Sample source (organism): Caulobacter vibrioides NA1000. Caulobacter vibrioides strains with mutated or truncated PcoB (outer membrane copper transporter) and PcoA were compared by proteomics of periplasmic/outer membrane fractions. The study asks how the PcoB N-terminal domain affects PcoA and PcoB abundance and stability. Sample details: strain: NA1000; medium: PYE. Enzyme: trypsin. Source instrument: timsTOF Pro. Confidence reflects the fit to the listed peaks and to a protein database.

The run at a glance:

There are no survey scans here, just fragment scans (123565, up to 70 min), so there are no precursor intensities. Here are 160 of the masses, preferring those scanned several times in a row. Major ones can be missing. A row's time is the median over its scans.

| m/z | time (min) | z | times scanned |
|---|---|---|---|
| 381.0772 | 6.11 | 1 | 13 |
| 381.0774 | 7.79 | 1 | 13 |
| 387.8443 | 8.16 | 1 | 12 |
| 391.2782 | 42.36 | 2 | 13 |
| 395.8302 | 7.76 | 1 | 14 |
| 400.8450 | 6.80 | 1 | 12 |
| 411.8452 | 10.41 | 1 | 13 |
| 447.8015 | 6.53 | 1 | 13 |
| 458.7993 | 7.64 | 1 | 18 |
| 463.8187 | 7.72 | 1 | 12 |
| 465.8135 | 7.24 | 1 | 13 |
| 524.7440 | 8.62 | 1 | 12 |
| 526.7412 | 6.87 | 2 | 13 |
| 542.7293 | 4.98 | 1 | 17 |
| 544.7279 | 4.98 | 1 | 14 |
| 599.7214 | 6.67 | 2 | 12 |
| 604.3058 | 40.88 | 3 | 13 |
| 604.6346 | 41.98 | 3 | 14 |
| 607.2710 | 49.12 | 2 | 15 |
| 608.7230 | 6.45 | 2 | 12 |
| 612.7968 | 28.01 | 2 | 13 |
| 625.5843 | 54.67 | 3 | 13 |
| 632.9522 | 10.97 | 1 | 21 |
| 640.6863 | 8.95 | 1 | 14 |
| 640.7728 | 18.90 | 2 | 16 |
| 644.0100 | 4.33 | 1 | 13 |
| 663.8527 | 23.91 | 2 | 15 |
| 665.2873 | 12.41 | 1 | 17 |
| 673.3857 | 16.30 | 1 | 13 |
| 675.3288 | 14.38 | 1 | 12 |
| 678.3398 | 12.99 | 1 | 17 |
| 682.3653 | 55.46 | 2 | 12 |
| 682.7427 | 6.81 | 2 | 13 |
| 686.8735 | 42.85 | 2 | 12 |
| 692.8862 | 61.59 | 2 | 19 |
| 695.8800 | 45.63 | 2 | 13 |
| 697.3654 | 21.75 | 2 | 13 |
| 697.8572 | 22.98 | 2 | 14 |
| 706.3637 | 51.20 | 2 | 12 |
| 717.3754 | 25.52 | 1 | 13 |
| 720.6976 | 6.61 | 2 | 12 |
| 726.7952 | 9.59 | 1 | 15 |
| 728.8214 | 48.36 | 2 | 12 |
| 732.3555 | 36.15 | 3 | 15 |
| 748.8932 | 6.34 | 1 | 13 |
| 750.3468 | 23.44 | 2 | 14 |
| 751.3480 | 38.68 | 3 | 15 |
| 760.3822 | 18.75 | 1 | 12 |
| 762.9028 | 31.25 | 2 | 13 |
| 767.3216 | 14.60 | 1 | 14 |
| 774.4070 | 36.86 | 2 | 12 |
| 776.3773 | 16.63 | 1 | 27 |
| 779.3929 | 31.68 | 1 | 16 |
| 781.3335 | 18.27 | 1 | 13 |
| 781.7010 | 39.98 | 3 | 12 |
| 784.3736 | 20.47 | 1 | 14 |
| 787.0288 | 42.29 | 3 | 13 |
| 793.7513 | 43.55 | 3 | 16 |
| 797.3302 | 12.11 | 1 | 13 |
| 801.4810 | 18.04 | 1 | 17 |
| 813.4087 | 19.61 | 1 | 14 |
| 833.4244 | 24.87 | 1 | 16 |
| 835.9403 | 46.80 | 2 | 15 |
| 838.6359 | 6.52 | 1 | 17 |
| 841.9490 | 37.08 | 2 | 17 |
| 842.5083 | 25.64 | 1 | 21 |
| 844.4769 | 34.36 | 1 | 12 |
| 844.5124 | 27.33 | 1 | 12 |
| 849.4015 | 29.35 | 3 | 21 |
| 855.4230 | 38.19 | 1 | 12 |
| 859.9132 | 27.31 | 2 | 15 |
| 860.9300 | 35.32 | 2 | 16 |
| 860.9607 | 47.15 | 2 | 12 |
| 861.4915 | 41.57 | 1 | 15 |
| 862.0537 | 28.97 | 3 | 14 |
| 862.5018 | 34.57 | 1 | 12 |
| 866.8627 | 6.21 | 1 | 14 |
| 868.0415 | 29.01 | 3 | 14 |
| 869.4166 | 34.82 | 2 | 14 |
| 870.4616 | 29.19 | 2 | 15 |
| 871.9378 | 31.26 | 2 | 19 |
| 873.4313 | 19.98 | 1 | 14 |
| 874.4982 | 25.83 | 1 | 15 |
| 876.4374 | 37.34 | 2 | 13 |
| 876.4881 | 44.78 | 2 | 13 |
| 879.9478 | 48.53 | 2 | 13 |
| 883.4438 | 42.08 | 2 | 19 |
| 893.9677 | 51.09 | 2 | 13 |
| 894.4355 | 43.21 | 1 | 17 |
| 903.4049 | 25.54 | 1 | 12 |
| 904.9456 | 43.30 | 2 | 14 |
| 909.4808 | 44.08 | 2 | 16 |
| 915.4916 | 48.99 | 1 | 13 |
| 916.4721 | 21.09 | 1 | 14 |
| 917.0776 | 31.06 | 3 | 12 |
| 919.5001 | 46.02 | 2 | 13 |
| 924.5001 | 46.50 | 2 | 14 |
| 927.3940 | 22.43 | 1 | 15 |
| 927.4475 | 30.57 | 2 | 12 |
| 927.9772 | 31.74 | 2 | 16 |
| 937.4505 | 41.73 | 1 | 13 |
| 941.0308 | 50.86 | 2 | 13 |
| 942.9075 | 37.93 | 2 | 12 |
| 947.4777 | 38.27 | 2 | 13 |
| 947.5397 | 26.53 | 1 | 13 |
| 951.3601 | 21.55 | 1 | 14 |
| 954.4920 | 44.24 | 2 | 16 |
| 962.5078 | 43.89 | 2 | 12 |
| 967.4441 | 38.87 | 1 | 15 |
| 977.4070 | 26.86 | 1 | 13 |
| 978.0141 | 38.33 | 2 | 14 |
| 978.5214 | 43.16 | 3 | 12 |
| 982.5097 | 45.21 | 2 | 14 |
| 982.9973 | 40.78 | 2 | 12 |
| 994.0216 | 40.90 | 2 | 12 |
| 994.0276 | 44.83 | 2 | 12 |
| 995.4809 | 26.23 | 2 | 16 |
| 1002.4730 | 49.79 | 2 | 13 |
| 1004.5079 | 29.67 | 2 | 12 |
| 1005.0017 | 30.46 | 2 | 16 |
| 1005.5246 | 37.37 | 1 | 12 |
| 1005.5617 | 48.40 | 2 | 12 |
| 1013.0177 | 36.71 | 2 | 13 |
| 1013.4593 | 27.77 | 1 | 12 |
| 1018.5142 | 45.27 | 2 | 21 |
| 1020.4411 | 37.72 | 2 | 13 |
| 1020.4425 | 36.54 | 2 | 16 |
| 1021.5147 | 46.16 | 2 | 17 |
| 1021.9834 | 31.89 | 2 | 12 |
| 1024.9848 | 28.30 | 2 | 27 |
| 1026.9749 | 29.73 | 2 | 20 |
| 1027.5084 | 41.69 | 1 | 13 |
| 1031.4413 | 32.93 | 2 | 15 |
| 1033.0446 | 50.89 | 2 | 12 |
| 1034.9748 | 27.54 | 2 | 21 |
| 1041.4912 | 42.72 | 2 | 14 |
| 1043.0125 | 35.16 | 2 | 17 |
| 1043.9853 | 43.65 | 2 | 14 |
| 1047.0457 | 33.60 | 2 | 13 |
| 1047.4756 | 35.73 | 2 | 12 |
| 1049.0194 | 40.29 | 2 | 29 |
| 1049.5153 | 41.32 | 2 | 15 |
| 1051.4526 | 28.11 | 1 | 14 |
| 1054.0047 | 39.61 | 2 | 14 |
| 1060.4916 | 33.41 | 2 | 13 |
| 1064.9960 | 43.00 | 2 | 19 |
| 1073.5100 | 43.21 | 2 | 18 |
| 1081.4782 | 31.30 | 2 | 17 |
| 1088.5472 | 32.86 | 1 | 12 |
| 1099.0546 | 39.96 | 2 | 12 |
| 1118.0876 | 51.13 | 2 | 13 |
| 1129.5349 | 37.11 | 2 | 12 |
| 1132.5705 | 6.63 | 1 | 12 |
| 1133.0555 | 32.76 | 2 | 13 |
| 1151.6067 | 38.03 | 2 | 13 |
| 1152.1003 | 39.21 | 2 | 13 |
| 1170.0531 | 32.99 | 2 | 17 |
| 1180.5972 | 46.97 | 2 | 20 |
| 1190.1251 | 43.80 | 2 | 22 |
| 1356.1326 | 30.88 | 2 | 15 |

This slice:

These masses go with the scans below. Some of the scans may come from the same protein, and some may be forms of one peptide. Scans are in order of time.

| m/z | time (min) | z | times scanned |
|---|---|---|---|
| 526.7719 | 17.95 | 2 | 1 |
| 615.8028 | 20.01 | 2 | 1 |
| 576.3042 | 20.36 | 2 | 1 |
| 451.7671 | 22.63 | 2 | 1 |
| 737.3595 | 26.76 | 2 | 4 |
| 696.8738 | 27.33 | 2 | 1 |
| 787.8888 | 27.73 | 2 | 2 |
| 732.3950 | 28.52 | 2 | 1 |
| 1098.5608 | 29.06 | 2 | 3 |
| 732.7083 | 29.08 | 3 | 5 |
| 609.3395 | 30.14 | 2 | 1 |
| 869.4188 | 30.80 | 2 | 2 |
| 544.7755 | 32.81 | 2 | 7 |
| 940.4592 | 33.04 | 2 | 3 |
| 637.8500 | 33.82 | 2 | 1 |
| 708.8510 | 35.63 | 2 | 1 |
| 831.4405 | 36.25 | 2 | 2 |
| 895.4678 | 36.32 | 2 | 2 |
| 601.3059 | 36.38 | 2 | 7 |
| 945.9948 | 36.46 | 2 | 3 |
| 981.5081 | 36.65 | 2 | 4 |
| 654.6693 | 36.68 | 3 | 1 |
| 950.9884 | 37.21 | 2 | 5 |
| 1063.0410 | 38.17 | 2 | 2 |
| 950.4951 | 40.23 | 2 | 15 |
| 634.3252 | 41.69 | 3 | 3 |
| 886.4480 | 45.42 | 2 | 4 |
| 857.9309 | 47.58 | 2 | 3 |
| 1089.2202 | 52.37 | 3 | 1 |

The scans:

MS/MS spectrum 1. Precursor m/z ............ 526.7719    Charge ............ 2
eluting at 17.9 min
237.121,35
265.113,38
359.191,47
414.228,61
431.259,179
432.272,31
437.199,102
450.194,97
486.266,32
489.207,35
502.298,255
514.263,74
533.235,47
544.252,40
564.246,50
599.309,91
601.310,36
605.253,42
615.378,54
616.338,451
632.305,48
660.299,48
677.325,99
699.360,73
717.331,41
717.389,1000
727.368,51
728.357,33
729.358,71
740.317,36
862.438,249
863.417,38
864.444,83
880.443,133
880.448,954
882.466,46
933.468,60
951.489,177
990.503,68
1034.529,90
Assignments:
359.191: y7++
414.228: y4-NH3+
431.259: y4+
437.199: b4+
450.194: int AYTN
502.298: y5+
533.235: b5-H2O+
599.309: y6-NH3+
605.253: b6-NH3+
616.338: y6+
717.389: y7+
862.438: y8-H2O+
863.417: y8-NH3+
880.448: y8+
933.468: y9-H2O+
951.489: y9+
Leading candidate: TAYTNANLGK
Confidence: firm, 99%
From: S-layer protein (rsaA, P35828)

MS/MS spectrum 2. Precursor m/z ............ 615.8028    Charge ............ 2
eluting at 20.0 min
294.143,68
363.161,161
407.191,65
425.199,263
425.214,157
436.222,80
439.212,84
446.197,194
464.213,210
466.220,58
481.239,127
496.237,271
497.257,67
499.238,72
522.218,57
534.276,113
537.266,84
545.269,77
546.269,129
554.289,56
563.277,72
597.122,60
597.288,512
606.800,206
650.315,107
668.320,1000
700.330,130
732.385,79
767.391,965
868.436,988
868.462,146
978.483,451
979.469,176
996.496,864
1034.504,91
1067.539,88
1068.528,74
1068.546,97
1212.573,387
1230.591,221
Assignments:
363.161: b3+
407.191: y3-H2O+
425.199: y3+
446.197: b4-H2O+
464.213: b4+
496.237: y4+
534.276: y10++
545.269: b5-H2O+
563.277: b5+
597.288: y5+
606.800: precursor-H2O++
650.315: y6-H2O+
668.320: y6+
767.391: y7+
868.436: y8+
978.483: y9-H2O+
979.469: y9-NH3+
996.496: y9+
1067.539: y10+
1068.546: y10+ isotope
1230.591: precursor+
Leading candidate: YAQTVATAYDK
Confidence: firm, 99%
From: S-layer protein (rsaA, P35828)

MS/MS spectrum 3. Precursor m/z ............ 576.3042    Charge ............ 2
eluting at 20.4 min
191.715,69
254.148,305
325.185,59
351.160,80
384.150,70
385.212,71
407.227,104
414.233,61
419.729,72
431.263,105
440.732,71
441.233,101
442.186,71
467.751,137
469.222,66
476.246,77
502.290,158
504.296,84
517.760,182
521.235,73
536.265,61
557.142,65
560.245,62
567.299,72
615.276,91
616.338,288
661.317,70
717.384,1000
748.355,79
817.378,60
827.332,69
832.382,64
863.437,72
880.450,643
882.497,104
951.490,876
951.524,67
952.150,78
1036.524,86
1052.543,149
Compared with scan 1, the neutral mass is about 99.06 Da heavier. The peaks in common include scan 1's y4+, y5+, y6+, y7+, y8+ and y9+. Moved by the same mass: scan 1's b4+ to 536.265 (b5+ here).
Assignments:
254.148: b3-H2O+
414.233: y4-NH3+
431.263: y4+
440.732: y8++
476.246: y9++
502.290: y5+
517.760: y10-H2O++
536.265: b5+
567.299: precursor-H2O++
616.338: y6+
717.384: y7+
817.378: b8-H2O+
863.437: y8-NH3+
880.450: y8+
951.490: y9+
1052.543: y10+
Leading candidate: VTAYTNANLGK
Confidence: firm, 99%
From: S-layer protein (rsaA, P35828)

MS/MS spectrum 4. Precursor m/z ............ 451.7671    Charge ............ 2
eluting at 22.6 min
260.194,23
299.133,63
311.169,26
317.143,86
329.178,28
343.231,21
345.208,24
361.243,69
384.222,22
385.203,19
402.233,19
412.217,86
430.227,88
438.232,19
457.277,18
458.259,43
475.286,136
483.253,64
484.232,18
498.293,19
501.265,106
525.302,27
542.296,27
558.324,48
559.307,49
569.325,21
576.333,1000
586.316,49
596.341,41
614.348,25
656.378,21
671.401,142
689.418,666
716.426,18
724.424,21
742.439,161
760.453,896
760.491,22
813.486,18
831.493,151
Assignments:
260.194: y2+
299.133: int TNT-H2O
311.169: int LTN-H2O
317.143: int TNT
329.178: int LTN
343.231: y3-H2O+
345.208: y6++
361.243: y3+
430.227: int LTNT
457.277: y4-H2O+
458.259: y4-NH3+
475.286: y4+
542.296: b6+
558.324: y5-H2O+
559.307: y5-NH3+
576.333: y5+
671.401: y6-H2O+
689.418: y6+
742.439: y7-H2O+
760.453: y7+
813.486: y8-H2O+
831.493: y8+
Leading candidate: AAALTNTLK
Confidence: firm, 99%
From: S-layer protein (rsaA, P35828)

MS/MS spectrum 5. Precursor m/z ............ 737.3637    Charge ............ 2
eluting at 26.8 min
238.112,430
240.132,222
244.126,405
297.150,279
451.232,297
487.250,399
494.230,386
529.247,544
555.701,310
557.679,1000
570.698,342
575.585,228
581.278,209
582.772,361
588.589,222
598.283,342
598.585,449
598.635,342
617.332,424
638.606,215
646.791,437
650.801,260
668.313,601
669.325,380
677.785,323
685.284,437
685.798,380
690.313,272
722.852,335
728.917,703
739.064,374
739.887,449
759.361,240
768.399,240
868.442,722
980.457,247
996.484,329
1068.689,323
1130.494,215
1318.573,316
Against scan 2, this peptide measures about 243.12 Da heavier. Recurring here: that scan's y6+, y8+ and y9+.
Assignments:
244.126: b3+
650.801: y12-NH3++
668.313: y6+
690.313: b7-NH3+
868.442: y8+
996.484: y9+
Leading candidate: GVSYAQTVATAYDK
Confidence: fair, 70%
From: S-layer protein (rsaA, P35828), if the peptide is right

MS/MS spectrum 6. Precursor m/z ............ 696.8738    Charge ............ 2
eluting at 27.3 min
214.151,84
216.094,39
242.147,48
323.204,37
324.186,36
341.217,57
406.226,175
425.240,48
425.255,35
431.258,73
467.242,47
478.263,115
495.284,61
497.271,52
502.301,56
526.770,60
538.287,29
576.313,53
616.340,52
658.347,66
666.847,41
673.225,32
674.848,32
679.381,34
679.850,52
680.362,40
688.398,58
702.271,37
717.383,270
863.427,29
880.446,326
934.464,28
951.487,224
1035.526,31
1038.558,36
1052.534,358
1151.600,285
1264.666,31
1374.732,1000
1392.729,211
Relative to scan 3, the neutral mass is about 241.14 Da heavier. Shared peaks include scan 3's y4+, y5+, y6+, y7+, y8+, y9+ and y10+.
Assignments:
214.151: a2+
242.147: b2+
323.204: b3-H2O+
324.186: b3-NH3+
341.217: b3+
425.240: b4-NH3+
431.258: y4+
467.242: y9-H2O++
495.284: b5-H2O+
502.301: y5+
526.770: y10++
616.340: y6+
658.347: b6-H2O+
717.383: y7+
863.427: y8-NH3+
880.446: y8+
934.464: y9-NH3+
951.487: y9+
1052.534: y10+
1151.600: y11+
Leading candidate: QLVTAYTNANLGK
Confidence: firm, 99%
From: S-layer protein (rsaA, P35828)

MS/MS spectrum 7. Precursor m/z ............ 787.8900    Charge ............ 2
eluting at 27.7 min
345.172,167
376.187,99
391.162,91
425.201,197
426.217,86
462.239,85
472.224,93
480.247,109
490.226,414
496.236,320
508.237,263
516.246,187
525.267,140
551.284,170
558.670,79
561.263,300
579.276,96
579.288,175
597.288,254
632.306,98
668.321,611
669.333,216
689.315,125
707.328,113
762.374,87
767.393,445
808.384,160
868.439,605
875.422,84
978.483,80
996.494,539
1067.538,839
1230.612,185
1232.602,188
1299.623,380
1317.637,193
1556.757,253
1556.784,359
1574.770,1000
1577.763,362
Relative to scan 2, the neutral mass is about 344.17 Da heavier. The peaks in common include that scan's y3+, y4+, y5+, y6+, y7+, y8+, y9+ and y10+. Moved by the same mass: scan 2's b3+ to 707.328 (b7+ here), b4+ to 808.384 (b8+ here).
Assignments:
345.172: b4+
425.201: y3+
426.217: y8-NH3++
480.247: a5+
490.226: b5-H2O+
496.236: y4+
508.237: b5+
525.267: y10-H2O++
551.284: a6+
561.263: b6-H2O+
579.276: b6+
597.288: y5+
668.321: y6+
689.315: b7-H2O+
707.328: b7+
767.393: y7+
808.384: b8+
868.439: y8+
978.483: b10+
996.494: y9+
1067.538: y10+
1230.612: y11+
1299.623: y12-H2O+
1317.637: y12+
1574.770: precursor+
Leading candidate: TGVSYAQTVATAYDK
Confidence: firm, 99%
From: S-layer protein (rsaA, P35828)

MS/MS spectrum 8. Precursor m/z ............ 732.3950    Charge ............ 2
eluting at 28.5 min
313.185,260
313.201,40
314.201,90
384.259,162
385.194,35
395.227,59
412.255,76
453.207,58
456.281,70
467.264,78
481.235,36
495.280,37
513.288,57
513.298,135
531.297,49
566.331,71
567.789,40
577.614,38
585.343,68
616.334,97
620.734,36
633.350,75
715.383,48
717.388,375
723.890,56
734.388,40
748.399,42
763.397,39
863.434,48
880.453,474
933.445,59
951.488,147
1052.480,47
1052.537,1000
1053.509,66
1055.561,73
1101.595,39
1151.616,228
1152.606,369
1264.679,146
Relative to scan 6, the neutral mass is about 71.04 Da heavier. Shared peaks include scan 6's y6+, y7+, y8+, y9+, y10+ and y11+. Moved by the same mass: scan 6's b2+ to 313.185 (b3+ here), b3+ to 412.255 (b4+ here).
Assignments:
313.185: b3+
384.259: a4+
395.227: b4-NH3+
412.255: b4+
513.298: b5+
566.331: b6-H2O+
567.789: y11-NH3++
616.334: y6+
717.388: y7+
723.890: precursor-NH3++
863.434: y8-NH3+
880.453: y8+
951.488: y9+
1052.537: y10+
1151.616: y11+
1264.679: y12+
Leading candidate: AQLVTAYTNANLGK
Confidence: firm, 99%
From: S-layer protein (rsaA, P35828)

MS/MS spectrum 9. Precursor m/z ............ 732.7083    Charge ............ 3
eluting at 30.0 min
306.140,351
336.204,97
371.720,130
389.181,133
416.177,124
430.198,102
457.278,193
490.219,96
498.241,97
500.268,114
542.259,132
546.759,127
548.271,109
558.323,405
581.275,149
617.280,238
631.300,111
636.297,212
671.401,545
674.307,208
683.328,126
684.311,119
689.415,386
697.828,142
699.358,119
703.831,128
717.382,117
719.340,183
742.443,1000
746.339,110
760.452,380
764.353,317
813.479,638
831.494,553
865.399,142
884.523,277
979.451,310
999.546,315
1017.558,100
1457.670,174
Relative to scan 4, this peptide measures about 1293.58 Da heavier. Shared peaks include scan 4's y6+, y7+ and y8+.
Assignments:
306.140: b3+
336.204: y6-H2O++
371.720: y7-H2O++
389.181: b4-H2O+
457.278: y4-H2O+
500.268: y10-H2O++
558.323: y5-H2O+
636.297: b6+
671.401: y6-H2O+
689.415: y6+
742.443: y7-H2O+
746.339: b7-H2O+
760.452: y7+
764.353: b7+
813.479: y8-H2O+
831.494: y8+
865.399: b8+
884.523: y9-H2O+
979.451: b10+
999.546: y10-H2O+
1017.558: y10+
Leading candidate: AYATQTQTGGLSDAAALTNTLK
Confidence: good, 90%
From: S-layer protein (rsaA, P35828)

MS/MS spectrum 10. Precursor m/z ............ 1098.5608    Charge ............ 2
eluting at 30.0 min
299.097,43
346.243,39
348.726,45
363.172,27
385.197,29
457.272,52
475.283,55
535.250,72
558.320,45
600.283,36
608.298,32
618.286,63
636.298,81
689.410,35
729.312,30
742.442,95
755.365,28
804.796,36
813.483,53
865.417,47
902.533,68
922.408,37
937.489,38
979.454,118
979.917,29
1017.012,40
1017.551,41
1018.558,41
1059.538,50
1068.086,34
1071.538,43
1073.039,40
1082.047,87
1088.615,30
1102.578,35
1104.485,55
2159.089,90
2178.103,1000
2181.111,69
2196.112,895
Same neutral mass as scan 9, at another charge and at about the same time. The peaks in common include that scan's b6+, b8+, b10+, y6+ and y10+.
Assignments:
457.272: y4-H2O+
475.283: y4+
535.250: b5+
558.320: y5-H2O+
608.298: a6+
618.286: b6-H2O+
636.298: b6+
689.410: y6+
742.442: y7-H2O+
813.483: y8-H2O+
865.417: b8+
902.533: y9+
922.408: b9+
937.489: y19-NH3++
979.454: b10+
1017.551: y10+
1018.558: y10+ isotope
2196.112: precursor+
Leading candidate: AYATQTQTGGLSDAAALTNTLK
Confidence: good, 90%
From: S-layer protein (rsaA, P35828)

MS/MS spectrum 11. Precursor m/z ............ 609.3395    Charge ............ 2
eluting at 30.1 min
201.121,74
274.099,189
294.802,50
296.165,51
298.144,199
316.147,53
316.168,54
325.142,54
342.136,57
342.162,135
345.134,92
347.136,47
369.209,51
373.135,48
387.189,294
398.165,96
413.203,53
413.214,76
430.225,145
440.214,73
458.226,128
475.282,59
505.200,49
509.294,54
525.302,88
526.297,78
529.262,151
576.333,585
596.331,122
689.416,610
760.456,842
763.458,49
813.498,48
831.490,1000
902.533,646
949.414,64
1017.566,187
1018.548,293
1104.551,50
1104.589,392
Compared with scan 4, this peptide measures about 315.14 Da heavier. Shared peaks include scan 4's y4+, y5+, y6+, y7+ and y8+.
Assignments:
201.121: b2+
298.144: b3-H2O+
316.147: b3+
387.189: b4+
440.214: b5-H2O+
458.226: b5+
475.282: y4+
529.262: b6+
576.333: y5+
689.416: y6+
760.456: y7+
813.498: y8-H2O+
831.490: y8+
902.533: y9+
1017.566: y10+
1104.589: y11+
Leading candidate: LSDAAALTNTLK
Confidence: firm, 99%
From: S-layer protein (rsaA, P35828)

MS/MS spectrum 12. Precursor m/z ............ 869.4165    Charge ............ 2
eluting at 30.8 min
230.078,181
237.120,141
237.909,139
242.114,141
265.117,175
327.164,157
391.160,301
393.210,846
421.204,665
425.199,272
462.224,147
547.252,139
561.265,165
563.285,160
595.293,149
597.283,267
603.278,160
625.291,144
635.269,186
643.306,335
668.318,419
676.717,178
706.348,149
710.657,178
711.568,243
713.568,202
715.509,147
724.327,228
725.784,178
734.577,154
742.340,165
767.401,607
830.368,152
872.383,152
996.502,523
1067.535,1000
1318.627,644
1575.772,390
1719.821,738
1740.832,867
Against scan 7, the neutral mass is about 163.05 Da heavier. Recurring here: scan 7's y3+, y5+, y6+, y7+, y9+ and y10+. Moved by the same mass: that scan's b6+ to 742.340 (b7+ here).
Assignments:
237.120: a2+
265.117: b2+
393.210: a4+
421.204: b4+
425.199: y3+
597.283: y5+
668.318: y6+
724.327: b7-H2O+
742.340: b7+
767.401: y7+
996.502: y9+
1067.535: y10+
Leading candidate: YTGVSYAQTVATAYDK
Confidence: firm, 99%
From: S-layer protein (rsaA, P35828)

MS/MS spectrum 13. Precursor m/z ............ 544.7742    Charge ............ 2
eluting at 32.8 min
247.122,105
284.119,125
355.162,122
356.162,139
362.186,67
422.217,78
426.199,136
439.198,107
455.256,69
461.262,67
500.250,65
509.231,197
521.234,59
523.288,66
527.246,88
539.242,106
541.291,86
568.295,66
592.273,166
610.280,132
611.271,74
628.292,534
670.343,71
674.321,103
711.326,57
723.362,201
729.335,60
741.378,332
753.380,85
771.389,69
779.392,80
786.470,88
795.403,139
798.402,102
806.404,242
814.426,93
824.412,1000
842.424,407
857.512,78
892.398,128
Assignments:
284.119: b3+
355.162: b4+
426.199: b5+
461.262: y4+
509.231: b6-H2O+
527.246: b6+
610.280: b7-H2O+
628.292: b7+
723.362: b8-H2O+
741.378: b8+
814.426: a9+
824.412: b9-H2O+
842.424: b9+
Leading candidate: APDAATTLTLD
Confidence: good, 95%
From: S-layer protein (rsaA, P35828)

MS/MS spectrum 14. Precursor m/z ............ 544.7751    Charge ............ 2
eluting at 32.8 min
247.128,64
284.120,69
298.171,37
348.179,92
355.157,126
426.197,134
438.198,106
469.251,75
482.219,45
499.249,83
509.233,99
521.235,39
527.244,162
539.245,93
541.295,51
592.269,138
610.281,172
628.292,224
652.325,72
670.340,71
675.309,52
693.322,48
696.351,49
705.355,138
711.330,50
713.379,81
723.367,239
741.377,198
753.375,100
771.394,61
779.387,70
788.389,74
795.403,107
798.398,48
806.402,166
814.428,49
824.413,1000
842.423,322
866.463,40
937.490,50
Same precursor as scan 13 and at about the same time. The peaks in common include scan 13's b3+, b4+, b5+, b6+, b7+, b8+ and b9+.
Assignments:
247.128: y2+
284.120: b3+
348.179: y3+
355.157: b4+
426.197: b5+
499.249: a6+
509.233: b6-H2O+
527.244: b6+
610.281: b7-H2O+
628.292: b7+
713.379: a8+
723.367: b8-H2O+
741.377: b8+
814.428: a9+
824.413: b9-H2O+
842.423: b9+
937.490: b10-H2O+
Leading candidate: APDAATTLTLD
Confidence: firm, 98%
From: S-layer protein (rsaA, P35828)

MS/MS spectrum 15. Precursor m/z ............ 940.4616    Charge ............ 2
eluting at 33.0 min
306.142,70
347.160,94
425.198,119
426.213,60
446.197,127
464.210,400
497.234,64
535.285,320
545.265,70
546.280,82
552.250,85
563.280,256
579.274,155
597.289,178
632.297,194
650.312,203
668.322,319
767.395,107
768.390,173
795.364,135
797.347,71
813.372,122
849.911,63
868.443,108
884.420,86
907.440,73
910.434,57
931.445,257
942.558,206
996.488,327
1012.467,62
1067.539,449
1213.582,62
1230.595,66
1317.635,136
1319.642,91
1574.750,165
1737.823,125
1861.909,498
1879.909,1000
Compared with scan 12, this peptide measures about 142.09 Da heavier. The peaks in common include scan 12's y3+, y5+, y6+, y7+, y9+ and y10+. Shifted by that mass: scan 12's b4+ to 563.280 (b6+ here), b7+ to 884.420 (b9+ here).
Assignments:
306.142: b3+
425.198: y3+
446.197: b5-H2O+
464.210: b5+
535.285: a6+
545.265: b6-H2O+
563.280: b6+
579.274: y5-H2O+
597.289: y5+
632.297: b7-H2O+
650.312: b7+
668.322: y6+
767.395: y7+
795.364: b8-H2O+
813.372: b8+
868.443: y8+
884.420: b9+
931.445: precursor-H2O++
996.488: y9+
1012.467: b10+
1067.539: y10+
1213.582: y11-NH3+
1230.595: y11+
1317.635: y12+
1574.750: y15+
1737.823: y16+
1879.909: precursor+
Leading candidate: AAYTGVSYAQTVATAYDK
Confidence: firm, 99%
From: S-layer protein (rsaA, P35828)

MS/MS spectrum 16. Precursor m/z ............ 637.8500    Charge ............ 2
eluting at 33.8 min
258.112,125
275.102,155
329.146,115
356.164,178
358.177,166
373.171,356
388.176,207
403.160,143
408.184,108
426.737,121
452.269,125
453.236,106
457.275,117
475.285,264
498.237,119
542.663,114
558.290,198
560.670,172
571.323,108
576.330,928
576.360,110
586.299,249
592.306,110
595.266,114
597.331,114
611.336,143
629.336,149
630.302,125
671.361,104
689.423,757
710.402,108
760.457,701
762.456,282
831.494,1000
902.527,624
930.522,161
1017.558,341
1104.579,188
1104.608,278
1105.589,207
Relative to scan 11, the neutral mass is about 57.02 Da heavier. Shared peaks include scan 11's y4+, y5+, y6+, y7+, y8+, y9+, y10+ and y11+. Shifted by that mass: that scan's b3+ to 373.171 (b4+ here).
Assignments:
329.146: int DAAA
373.171: b4+
457.275: y4-H2O+
475.285: y4+
576.330: y5+
629.336: precursor-NH3++
689.423: y6+
760.457: y7+
831.494: y8+
902.527: y9+
1017.558: y10+
1104.579: y11+
1105.589: y11+ isotope
Leading candidate: GLSDAAALTNTLK
Confidence: firm, 99%
From: S-layer protein (rsaA, P35828)

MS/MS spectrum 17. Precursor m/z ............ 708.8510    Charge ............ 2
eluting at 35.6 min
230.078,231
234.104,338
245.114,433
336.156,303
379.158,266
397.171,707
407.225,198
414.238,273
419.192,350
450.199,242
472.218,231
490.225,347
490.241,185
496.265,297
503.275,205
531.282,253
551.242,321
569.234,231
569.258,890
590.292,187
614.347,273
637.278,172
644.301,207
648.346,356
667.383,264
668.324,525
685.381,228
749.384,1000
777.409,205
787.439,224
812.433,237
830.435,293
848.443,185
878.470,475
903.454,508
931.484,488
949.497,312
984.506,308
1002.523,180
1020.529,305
Assignments:
234.104: y2+
336.156: b3+
379.158: y3-H2O+
397.171: y3+
419.192: b4-H2O+
450.199: y4-H2O+
490.225: b5-H2O+
551.242: y5-H2O+
569.258: y5+
668.324: y6+
749.384: b7+
830.435: b8-H2O+
848.443: b8+
931.484: b9-H2O+
949.497: b9+
1002.523: b10-H2O+
1020.529: b10+
Leading candidate: AYTTAQLVTAYTN
Confidence: firm, 99%
From: S-layer protein (rsaA, P35828)

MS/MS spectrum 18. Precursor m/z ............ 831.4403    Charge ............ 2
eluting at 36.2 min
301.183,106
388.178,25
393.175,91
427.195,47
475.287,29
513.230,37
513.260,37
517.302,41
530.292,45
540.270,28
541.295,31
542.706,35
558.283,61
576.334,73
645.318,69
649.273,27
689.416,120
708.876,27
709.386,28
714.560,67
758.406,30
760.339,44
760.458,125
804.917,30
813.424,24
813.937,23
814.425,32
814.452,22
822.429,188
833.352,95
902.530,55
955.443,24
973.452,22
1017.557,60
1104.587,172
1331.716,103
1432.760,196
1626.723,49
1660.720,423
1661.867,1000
Relative to scan 16, the neutral mass is about 387.18 Da heavier. The peaks in common include that scan's y4+, y5+, y6+, y7+, y9+, y10+ and y11+. Shifted by that mass: scan 16's b4+ to 760.339 (b8+ here).
Assignments:
388.178: b4+
427.195: b5-H2O+
475.287: y4+
530.292: a6+
540.270: b6-H2O+
558.283: b6+
576.334: y5+
645.318: b7+
689.416: y6+
760.339: b8+
760.458: y7+
822.429: precursor-H2O++
902.530: y9+
955.443: b11-H2O+
973.452: b11+
1017.557: y10+
1104.587: y11+
1331.716: y14+
1432.760: y15+
1661.867: precursor+
Leading candidate: TQTGGLSDAAALTNTLK
Confidence: firm, 99%
From: S-layer protein (rsaA, P35828)

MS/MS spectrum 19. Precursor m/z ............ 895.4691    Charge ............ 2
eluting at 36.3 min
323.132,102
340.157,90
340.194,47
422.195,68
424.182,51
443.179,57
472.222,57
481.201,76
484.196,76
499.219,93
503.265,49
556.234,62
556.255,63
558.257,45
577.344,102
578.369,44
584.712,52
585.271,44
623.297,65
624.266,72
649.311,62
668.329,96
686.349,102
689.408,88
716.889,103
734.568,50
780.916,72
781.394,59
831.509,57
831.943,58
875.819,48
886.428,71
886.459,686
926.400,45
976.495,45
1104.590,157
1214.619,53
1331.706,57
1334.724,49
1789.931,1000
Against scan 18, the neutral mass is about 128.06 Da heavier. Shared peaks include that scan's y6+, y11+ and y14+. Moved by the same mass: scan 18's b6+ to 686.349 (b7+ here).
Assignments:
340.157: b3-H2O+
499.219: b5-NH3+
556.234: b6-NH3+
668.329: b7-H2O+
686.349: b7+
689.408: y6+
716.889: y15++
780.916: y16++
831.509: y8+
886.459: precursor-H2O++
1104.590: y11+
1214.619: b13+
1331.706: y14+
1789.931: precursor+
Leading candidate: QTQTGGLSDAAALTNTLK
Confidence: good, 90%
From: S-layer protein (rsaA, P35828)

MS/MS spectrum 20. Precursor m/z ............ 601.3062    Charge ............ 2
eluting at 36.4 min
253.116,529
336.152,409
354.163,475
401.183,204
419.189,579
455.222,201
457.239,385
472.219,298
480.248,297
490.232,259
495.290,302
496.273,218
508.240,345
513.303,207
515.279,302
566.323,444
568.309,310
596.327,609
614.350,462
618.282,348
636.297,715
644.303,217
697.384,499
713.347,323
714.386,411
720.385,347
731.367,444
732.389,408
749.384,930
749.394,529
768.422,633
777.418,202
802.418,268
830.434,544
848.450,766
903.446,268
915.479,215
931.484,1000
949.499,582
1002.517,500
Compared with scan 17, the neutral mass is about 215.09 Da lighter. Recurring here: that scan's b3+, b7+, b8+ and b9+. Shifted by that mass: scan 17's y5+ to 354.163 (y3+ here).
Assignments:
253.116: y2+
336.152: b3+
354.163: y3+
419.189: b4-H2O+
480.248: a5+
490.232: b5-H2O+
508.240: b5+
566.323: y5+
618.282: b6-H2O+
636.297: b6+
731.367: b7-H2O+
749.384: b7+
830.434: b8-H2O+
848.450: b8+
931.484: b9-H2O+
949.499: b9+
1002.517: b10-H2O+
Leading candidate: AYTTAQLVTAY
Confidence: firm, 99%
From: S-layer protein (rsaA, P35828)

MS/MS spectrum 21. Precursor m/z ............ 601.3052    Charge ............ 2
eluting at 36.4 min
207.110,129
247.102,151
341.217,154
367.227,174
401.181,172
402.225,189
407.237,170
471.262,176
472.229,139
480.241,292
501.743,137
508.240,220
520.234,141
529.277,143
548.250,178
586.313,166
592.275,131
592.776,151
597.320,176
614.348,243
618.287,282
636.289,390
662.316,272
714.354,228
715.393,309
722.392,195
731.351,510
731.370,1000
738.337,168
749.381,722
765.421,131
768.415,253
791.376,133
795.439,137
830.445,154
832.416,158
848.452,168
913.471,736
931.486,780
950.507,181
The same precursor as scan 20 and at about the same time. Shared peaks include that scan's b5+, b7+ and b8+.
Assignments:
207.110: a2+
341.217: int QLV
508.240: b5+
618.287: b6-H2O+
731.370: b7-H2O+
749.381: b7+
765.421: y7+
830.445: b8-H2O+
848.452: b8+
931.486: b9-H2O+
Leading candidate: AYTTAQLVTAY
Confidence: firm, 99%
From: S-layer protein (rsaA, P35828)

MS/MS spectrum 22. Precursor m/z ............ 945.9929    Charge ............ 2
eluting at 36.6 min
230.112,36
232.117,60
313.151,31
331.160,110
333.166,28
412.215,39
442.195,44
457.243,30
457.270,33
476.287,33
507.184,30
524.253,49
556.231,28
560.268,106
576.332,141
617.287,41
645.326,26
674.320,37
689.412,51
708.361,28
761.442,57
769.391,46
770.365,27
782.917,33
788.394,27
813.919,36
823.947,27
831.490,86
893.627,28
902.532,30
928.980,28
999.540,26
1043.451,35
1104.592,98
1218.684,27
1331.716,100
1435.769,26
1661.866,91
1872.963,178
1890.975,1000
Against scan 19, this peptide measures about 101.05 Da heavier. Recurring here: scan 19's y6+, y8+, y11+ and y14+.
Assignments:
230.112: b2+
313.151: b3-H2O+
331.160: b3+
442.195: b4-NH3+
457.270: y4-H2O+
560.268: b5+
576.332: y5+
617.287: b6+
674.320: b7+
689.412: y6+
708.361: y15-NH3++
769.391: b8-H2O+
770.365: b8-NH3+
831.490: y8+
902.532: y9+
999.540: y10-H2O+
1043.451: b11-NH3+
1104.592: y11+
1331.716: y14+
1661.866: y17+
1890.975: precursor+
Leading candidate: TQTQTGGLSDAAALTNTLK
Confidence: firm, 99%
From: S-layer protein (rsaA, P35828)

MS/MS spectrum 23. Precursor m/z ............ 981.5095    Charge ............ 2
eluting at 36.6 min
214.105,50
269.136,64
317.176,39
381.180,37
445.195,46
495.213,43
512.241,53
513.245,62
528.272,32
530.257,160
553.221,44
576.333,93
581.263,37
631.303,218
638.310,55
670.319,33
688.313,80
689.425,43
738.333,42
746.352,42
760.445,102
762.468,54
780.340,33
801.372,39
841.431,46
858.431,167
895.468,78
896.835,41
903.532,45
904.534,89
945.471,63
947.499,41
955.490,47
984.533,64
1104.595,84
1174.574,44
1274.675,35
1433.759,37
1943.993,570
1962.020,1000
Relative to scan 22, this peptide measures about 71.03 Da heavier. Shared peaks include that scan's y5+, y6+ and y11+. Moved by the same mass: scan 22's b5+ to 631.303 (b6+ here), b6+ to 688.313 (b7+ here).
Assignments:
512.241: b5-H2O+
530.257: b5+
576.333: y5+
631.303: b6+
670.319: b7-H2O+
688.313: b7+
689.425: y6+
760.445: y7+
858.431: b9+
895.468: y18++
945.471: b10+
1104.595: y11+
1274.675: y13+
1962.020: precursor+
Leading candidate: ATQTQTGGLSDAAALTNTLK
Confidence: good, 90%
From: S-layer protein (rsaA, P35828)

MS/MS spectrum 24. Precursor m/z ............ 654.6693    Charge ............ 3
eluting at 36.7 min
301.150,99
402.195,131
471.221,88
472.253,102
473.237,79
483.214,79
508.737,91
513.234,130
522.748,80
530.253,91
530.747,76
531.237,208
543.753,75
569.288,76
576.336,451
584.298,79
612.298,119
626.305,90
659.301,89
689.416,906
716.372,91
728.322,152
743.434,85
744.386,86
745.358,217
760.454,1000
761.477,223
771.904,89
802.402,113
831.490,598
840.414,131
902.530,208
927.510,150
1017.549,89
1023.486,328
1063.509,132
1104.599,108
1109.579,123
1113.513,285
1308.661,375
Same neutral mass as scan 23, at another charge and at about the same time. Recurring here: scan 23's b5+, y5+, y6+, y7+ and y11+.
Assignments:
301.150: b3+
402.195: b4+
513.234: b5-NH3+
530.253: b5+
576.336: y5+
689.416: y6+
728.322: b8-NH3+
743.434: y7-NH3+
745.358: b8+
760.454: y7+
771.904: y16-H2O++
831.490: y8+
840.414: b9-H2O+
902.530: y9+
1017.549: y10+
1104.599: y11+
1113.513: b12-H2O+
Leading candidate: ATQTQTGGLSDAAALTNTLK
Confidence: firm, 99%
From: S-layer protein (rsaA, P35828)

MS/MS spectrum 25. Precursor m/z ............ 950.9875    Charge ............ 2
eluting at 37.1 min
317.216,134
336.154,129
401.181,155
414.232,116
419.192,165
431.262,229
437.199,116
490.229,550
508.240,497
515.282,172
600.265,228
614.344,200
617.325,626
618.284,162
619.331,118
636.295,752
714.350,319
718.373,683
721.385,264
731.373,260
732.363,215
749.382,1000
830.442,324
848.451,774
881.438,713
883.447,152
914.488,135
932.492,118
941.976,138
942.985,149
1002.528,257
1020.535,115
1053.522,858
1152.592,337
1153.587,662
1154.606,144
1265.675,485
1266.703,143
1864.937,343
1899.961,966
Compared with scan 17, the neutral mass is about 484.27 Da heavier. Recurring here: scan 17's b3+, b7+, b8+ and b10+. Moved by the same mass: scan 17's y2+ to 718.373 (y7+ here), y3+ to 881.438 (y8+ here), y5+ to 1053.522 (y10+ here), y6+ to 1152.592 (y11+ here).
Assignments:
317.216: y3+
336.154: b3+
414.232: y4-NH3+
419.192: b4-H2O+
431.262: y4+
437.199: b4+
490.229: b5-H2O+
508.240: b5+
617.325: y6+
618.284: b6-H2O+
636.295: b6+
718.373: y7+
721.385: a7+
731.373: b7-H2O+
732.363: b7-NH3+
749.382: b7+
830.442: b8-H2O+
848.451: b8+
881.438: y8+
941.976: precursor-H2O++
1002.528: b10-H2O+
1020.535: b10+
1053.522: y10+
1152.592: y11+
1265.675: y12+
Leading candidate: AYTTAQLVTAYTN(+0.98)ANLGK
Confidence: good, 85%
Lower-ranked matches: AYTTAQLVTAYTNAN(+0.98)LGK - speculative, 10%
Localization is not certain.
From: S-layer protein (rsaA, P35828)

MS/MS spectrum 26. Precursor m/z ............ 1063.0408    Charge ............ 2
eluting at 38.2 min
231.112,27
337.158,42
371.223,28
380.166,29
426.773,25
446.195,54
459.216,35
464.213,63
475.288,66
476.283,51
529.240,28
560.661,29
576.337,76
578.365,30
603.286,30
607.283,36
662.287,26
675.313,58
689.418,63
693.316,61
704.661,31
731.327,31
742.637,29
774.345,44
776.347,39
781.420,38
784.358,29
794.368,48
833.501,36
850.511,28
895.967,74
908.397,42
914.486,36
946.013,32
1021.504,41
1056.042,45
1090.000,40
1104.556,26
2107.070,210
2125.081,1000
Relative to scan 9, the neutral mass is about 71.04 Da lighter. The peaks in common include that scan's y6+. Shifted by that mass: that scan's b7+ to 693.316 (b6+ here), b8+ to 794.368 (b7+ here), b10+ to 908.397 (b9+ here).
Assignments:
446.195: b4-H2O+
459.216: int TQTQ
464.213: b4+
475.288: y4+
576.337: y5+
675.313: b6-H2O+
689.418: y6+
693.316: b6+
776.347: b7-H2O+
794.368: b7+
908.397: b9+
1021.504: b10+
2125.081: precursor+
Leading candidate: YATQTQTGGLSDAAALTNTLK
Confidence: good, 90%
From: S-layer protein (rsaA, P35828)

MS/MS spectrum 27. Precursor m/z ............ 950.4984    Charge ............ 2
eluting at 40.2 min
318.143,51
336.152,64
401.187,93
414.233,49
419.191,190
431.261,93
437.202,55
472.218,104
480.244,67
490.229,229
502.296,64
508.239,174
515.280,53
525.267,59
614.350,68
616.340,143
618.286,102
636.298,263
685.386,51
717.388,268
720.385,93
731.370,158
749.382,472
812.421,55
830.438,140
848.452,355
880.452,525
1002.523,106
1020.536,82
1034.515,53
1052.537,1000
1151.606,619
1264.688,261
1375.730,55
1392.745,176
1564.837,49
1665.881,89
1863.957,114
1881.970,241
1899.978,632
Compared with scan 25, the neutral mass is about 0.98 Da lighter. Recurring here: scan 25's b3+, b4+, b5+, b6+, b7+, b8+, b10+ and y4+. Shifted by that mass: scan 25's y6+ to 616.340, y7+ to 717.388, y8+ to 880.452, y10+ to 1052.537, y11+ to 1151.606.
Assignments:
318.143: b3-H2O+
336.152: b3+
414.233: y4-NH3+
419.191: b4-H2O+
431.261: y4+
437.202: b4+
480.244: a5+
490.229: b5-H2O+
502.296: y5+
508.239: b5+
616.340: y6+
618.286: b6-H2O+
636.298: b6+
717.388: y7+
731.370: b7-H2O+
749.382: b7+
830.438: b8-H2O+
848.452: b8+
880.452: y8+
1002.523: b10-H2O+
1020.536: b10+
1052.537: y10+
1151.606: y11+
1264.688: y12+
1375.730: y13-NH3+
1392.745: y13+
1564.837: y15+
1665.881: y16+
1899.978: precursor+
Leading candidate: AYTTAQLVTAYTNANLGK
Confidence: firm, 99%
From: S-layer protein (rsaA, P35828)

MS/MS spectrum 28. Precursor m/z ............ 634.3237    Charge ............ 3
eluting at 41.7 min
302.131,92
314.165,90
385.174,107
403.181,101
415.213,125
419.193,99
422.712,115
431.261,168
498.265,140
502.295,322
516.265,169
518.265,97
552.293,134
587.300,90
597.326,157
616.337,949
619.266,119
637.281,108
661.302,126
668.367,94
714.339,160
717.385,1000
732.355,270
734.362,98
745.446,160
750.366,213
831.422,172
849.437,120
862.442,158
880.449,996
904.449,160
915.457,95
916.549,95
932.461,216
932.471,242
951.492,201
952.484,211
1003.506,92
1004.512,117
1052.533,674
Against scan 27, this peptide measures about 0.97 Da heavier. The peaks in common include scan 27's y4+, y5+, y6+, y7+, y8+ and y10+. Moved by the same mass: that scan's b7+ to 750.366, b8+ to 849.437.
Assignments:
302.131: int TAQ(+0.98)
403.181: int TTAQ(+0.98)
419.193: b4-H2O+
431.261: y4+
502.295: y5+
518.265: y10-NH3++
616.337: y6+
619.266: b6-H2O+
637.281: b6+
717.385: y7+
732.355: b7-H2O+
750.366: b7+
831.422: b8-H2O+
849.437: b8+
862.442: y8-H2O+
880.449: y8+
915.457: y17++
932.471: b9-H2O+
951.492: y9+
1003.506: b10-H2O+
1052.533: y10+
Leading candidate: AYTTAQ(+0.98)LVTAYTNANLGK
Confidence: firm, 98%
From: S-layer protein (rsaA, P35828)

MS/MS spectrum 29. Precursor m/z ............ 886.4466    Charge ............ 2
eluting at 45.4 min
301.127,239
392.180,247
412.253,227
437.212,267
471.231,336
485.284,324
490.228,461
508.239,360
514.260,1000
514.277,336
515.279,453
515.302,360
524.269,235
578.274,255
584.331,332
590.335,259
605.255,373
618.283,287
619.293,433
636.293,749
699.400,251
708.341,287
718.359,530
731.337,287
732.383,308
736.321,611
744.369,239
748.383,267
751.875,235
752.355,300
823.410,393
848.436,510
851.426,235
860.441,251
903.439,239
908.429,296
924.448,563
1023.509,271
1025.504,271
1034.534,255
Relative to scan 27, this peptide measures about 128.10 Da lighter. Shared peaks include scan 27's b5+, b6+ and b8+. Shifted by that mass: that scan's y8+ to 752.355 (y7+ here), y10+ to 924.448 (y9+ here), y11+ to 1023.509 (y10+ here).
Assignments:
412.253: int AQLV
490.228: b5-H2O+
508.239: b5+
618.283: b6-H2O+
636.293: b6+
752.355: y7+
823.410: y8+
848.436: b8+
924.448: y9+
1023.509: y10+
Leading candidate: AYTTAQLVTAYTNANLG
Confidence: good, 90%
From: S-layer protein (rsaA, P35828)

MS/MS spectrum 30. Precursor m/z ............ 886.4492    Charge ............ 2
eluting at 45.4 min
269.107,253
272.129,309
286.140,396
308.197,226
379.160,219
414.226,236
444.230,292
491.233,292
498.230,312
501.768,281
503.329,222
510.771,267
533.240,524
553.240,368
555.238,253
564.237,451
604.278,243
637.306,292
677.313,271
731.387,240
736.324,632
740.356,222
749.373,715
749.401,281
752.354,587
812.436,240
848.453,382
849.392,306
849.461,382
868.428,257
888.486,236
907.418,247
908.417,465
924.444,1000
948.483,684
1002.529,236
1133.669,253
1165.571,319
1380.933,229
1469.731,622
Same precursor as scan 29 and at about the same time. The peaks in common include scan 29's b8+, y7+ and y9+.
Assignments:
286.140: y3-NH3+
379.160: int YTN
752.354: y7+
848.453: b8+
849.461: b8+ isotope
907.418: y9-NH3+
924.444: y9+
1002.529: b10-H2O+
1469.731: b14+
Leading candidate: AYTTAQLVTAYTNANLG
Confidence: good, 90%
From: S-layer protein (rsaA, P35828)

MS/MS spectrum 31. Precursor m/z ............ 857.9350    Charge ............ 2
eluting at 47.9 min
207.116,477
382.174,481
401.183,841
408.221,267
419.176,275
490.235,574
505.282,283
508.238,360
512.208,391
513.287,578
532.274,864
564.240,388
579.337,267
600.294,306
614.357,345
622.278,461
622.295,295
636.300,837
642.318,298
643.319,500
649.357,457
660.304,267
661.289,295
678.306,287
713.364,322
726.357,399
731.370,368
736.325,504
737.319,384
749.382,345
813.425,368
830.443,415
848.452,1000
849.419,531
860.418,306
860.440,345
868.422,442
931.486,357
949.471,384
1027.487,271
Compared with scan 29, the neutral mass is about 57.02 Da lighter. Shared peaks include scan 29's b5+, b6+ and b8+.
Assignments:
207.116: a2+
490.235: b5-H2O+
508.238: b5+
532.274: y5+
636.300: b6+
678.306: y6-NH3+
731.370: b7-H2O+
749.382: b7+
830.443: b8-H2O+
848.452: b8+
849.419: precursor-NH3++
931.486: b9-H2O+
949.471: y9-NH3+
Leading candidate: AYTTAQLVTAYTNANL
Confidence: good, 90%
From: S-layer protein (rsaA, P35828)

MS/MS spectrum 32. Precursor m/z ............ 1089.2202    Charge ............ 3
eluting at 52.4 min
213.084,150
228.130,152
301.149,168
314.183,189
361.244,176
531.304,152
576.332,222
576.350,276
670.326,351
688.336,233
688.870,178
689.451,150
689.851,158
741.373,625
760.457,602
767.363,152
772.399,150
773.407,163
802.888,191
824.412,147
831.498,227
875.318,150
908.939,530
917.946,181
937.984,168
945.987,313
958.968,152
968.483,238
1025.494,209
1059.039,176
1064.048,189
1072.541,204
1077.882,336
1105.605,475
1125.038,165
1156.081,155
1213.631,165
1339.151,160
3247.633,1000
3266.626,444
Against scan 24, this peptide measures about 1303.65 Da heavier. The peaks in common include scan 24's y5+, y7+ and y8+.
Assignments:
301.149: int ATQ
361.244: y3+
576.332: y5+
741.373: b8+
760.457: y7+
772.399: y16-NH3++
824.412: b9-H2O+
831.498: y8+
945.987: y19++
1156.081: y23++
Leading candidate: APDAATTLTLDAYATQTQTGGLSDAAALTNTLK
Confidence: tentative, 60%
From: S-layer protein (rsaA, P35828), if the peptide is right

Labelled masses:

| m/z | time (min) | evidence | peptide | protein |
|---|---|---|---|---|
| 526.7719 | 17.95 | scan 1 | TAYTNANLGK | rsaA |
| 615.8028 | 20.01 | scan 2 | YAQTVATAYDK | rsaA |
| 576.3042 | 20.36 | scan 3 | VTAYTNANLGK | rsaA |
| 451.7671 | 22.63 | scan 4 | AAALTNTLK | rsaA |
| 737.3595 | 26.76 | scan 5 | GVSYAQTVATAYDK (uncertain) | rsaA, if the peptide is right |
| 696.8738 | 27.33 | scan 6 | QLVTAYTNANLGK | rsaA |
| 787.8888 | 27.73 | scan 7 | TGVSYAQTVATAYDK | rsaA |
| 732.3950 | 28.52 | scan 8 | AQLVTAYTNANLGK | rsaA |
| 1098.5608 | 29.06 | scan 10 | AYATQTQTGGLSDAAALTNTLK | rsaA |
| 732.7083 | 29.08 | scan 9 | AYATQTQTGGLSDAAALTNTLK | rsaA |
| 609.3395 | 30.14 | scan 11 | LSDAAALTNTLK | rsaA |
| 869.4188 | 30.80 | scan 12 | YTGVSYAQTVATAYDK | rsaA |
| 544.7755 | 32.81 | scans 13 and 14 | APDAATTLTLD | rsaA |
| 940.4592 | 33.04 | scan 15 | AAYTGVSYAQTVATAYDK | rsaA |
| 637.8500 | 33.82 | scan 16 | GLSDAAALTNTLK | rsaA |
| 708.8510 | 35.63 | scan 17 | AYTTAQLVTAYTN | rsaA |
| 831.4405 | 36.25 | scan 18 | TQTGGLSDAAALTNTLK | rsaA |
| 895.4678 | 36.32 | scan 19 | QTQTGGLSDAAALTNTLK | rsaA |
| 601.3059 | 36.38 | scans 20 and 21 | AYTTAQLVTAY | rsaA |
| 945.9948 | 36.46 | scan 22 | TQTQTGGLSDAAALTNTLK | rsaA |
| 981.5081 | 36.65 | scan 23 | ATQTQTGGLSDAAALTNTLK | rsaA |
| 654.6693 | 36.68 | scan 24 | ATQTQTGGLSDAAALTNTLK | rsaA |
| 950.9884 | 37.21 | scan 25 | AYTTAQLVTAYTN(+0.98)ANLGK (site uncertain) | rsaA |
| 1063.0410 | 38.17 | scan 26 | YATQTQTGGLSDAAALTNTLK | rsaA |
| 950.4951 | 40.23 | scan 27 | AYTTAQLVTAYTNANLGK | rsaA |
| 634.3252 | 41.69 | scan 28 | AYTTAQ(+0.98)LVTAYTNANLGK | rsaA |
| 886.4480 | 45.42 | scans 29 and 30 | AYTTAQLVTAYTNANLG | rsaA |
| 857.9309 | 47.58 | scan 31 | AYTTAQLVTAYTNANL | rsaA |
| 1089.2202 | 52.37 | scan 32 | APDAATTLTLDAYATQTQTGGLSDAAALTNTLK (uncertain) | rsaA, if the peptide is right |

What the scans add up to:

- Scans 1, 2, 3, 4, 6, 7, 8, 9, 10, 11, 12, 13, 14, 15, 16, 17, 18, 19, 20, 21, 22, 23, 24, 25, 26, 27, 28, 29, 30 and 31: 23 peptides of S-layer protein (rsaA, P35828). These scans cover residues 2-52 and 125-142 of its 1026 residues. Scans 5 and 32 may belong here too.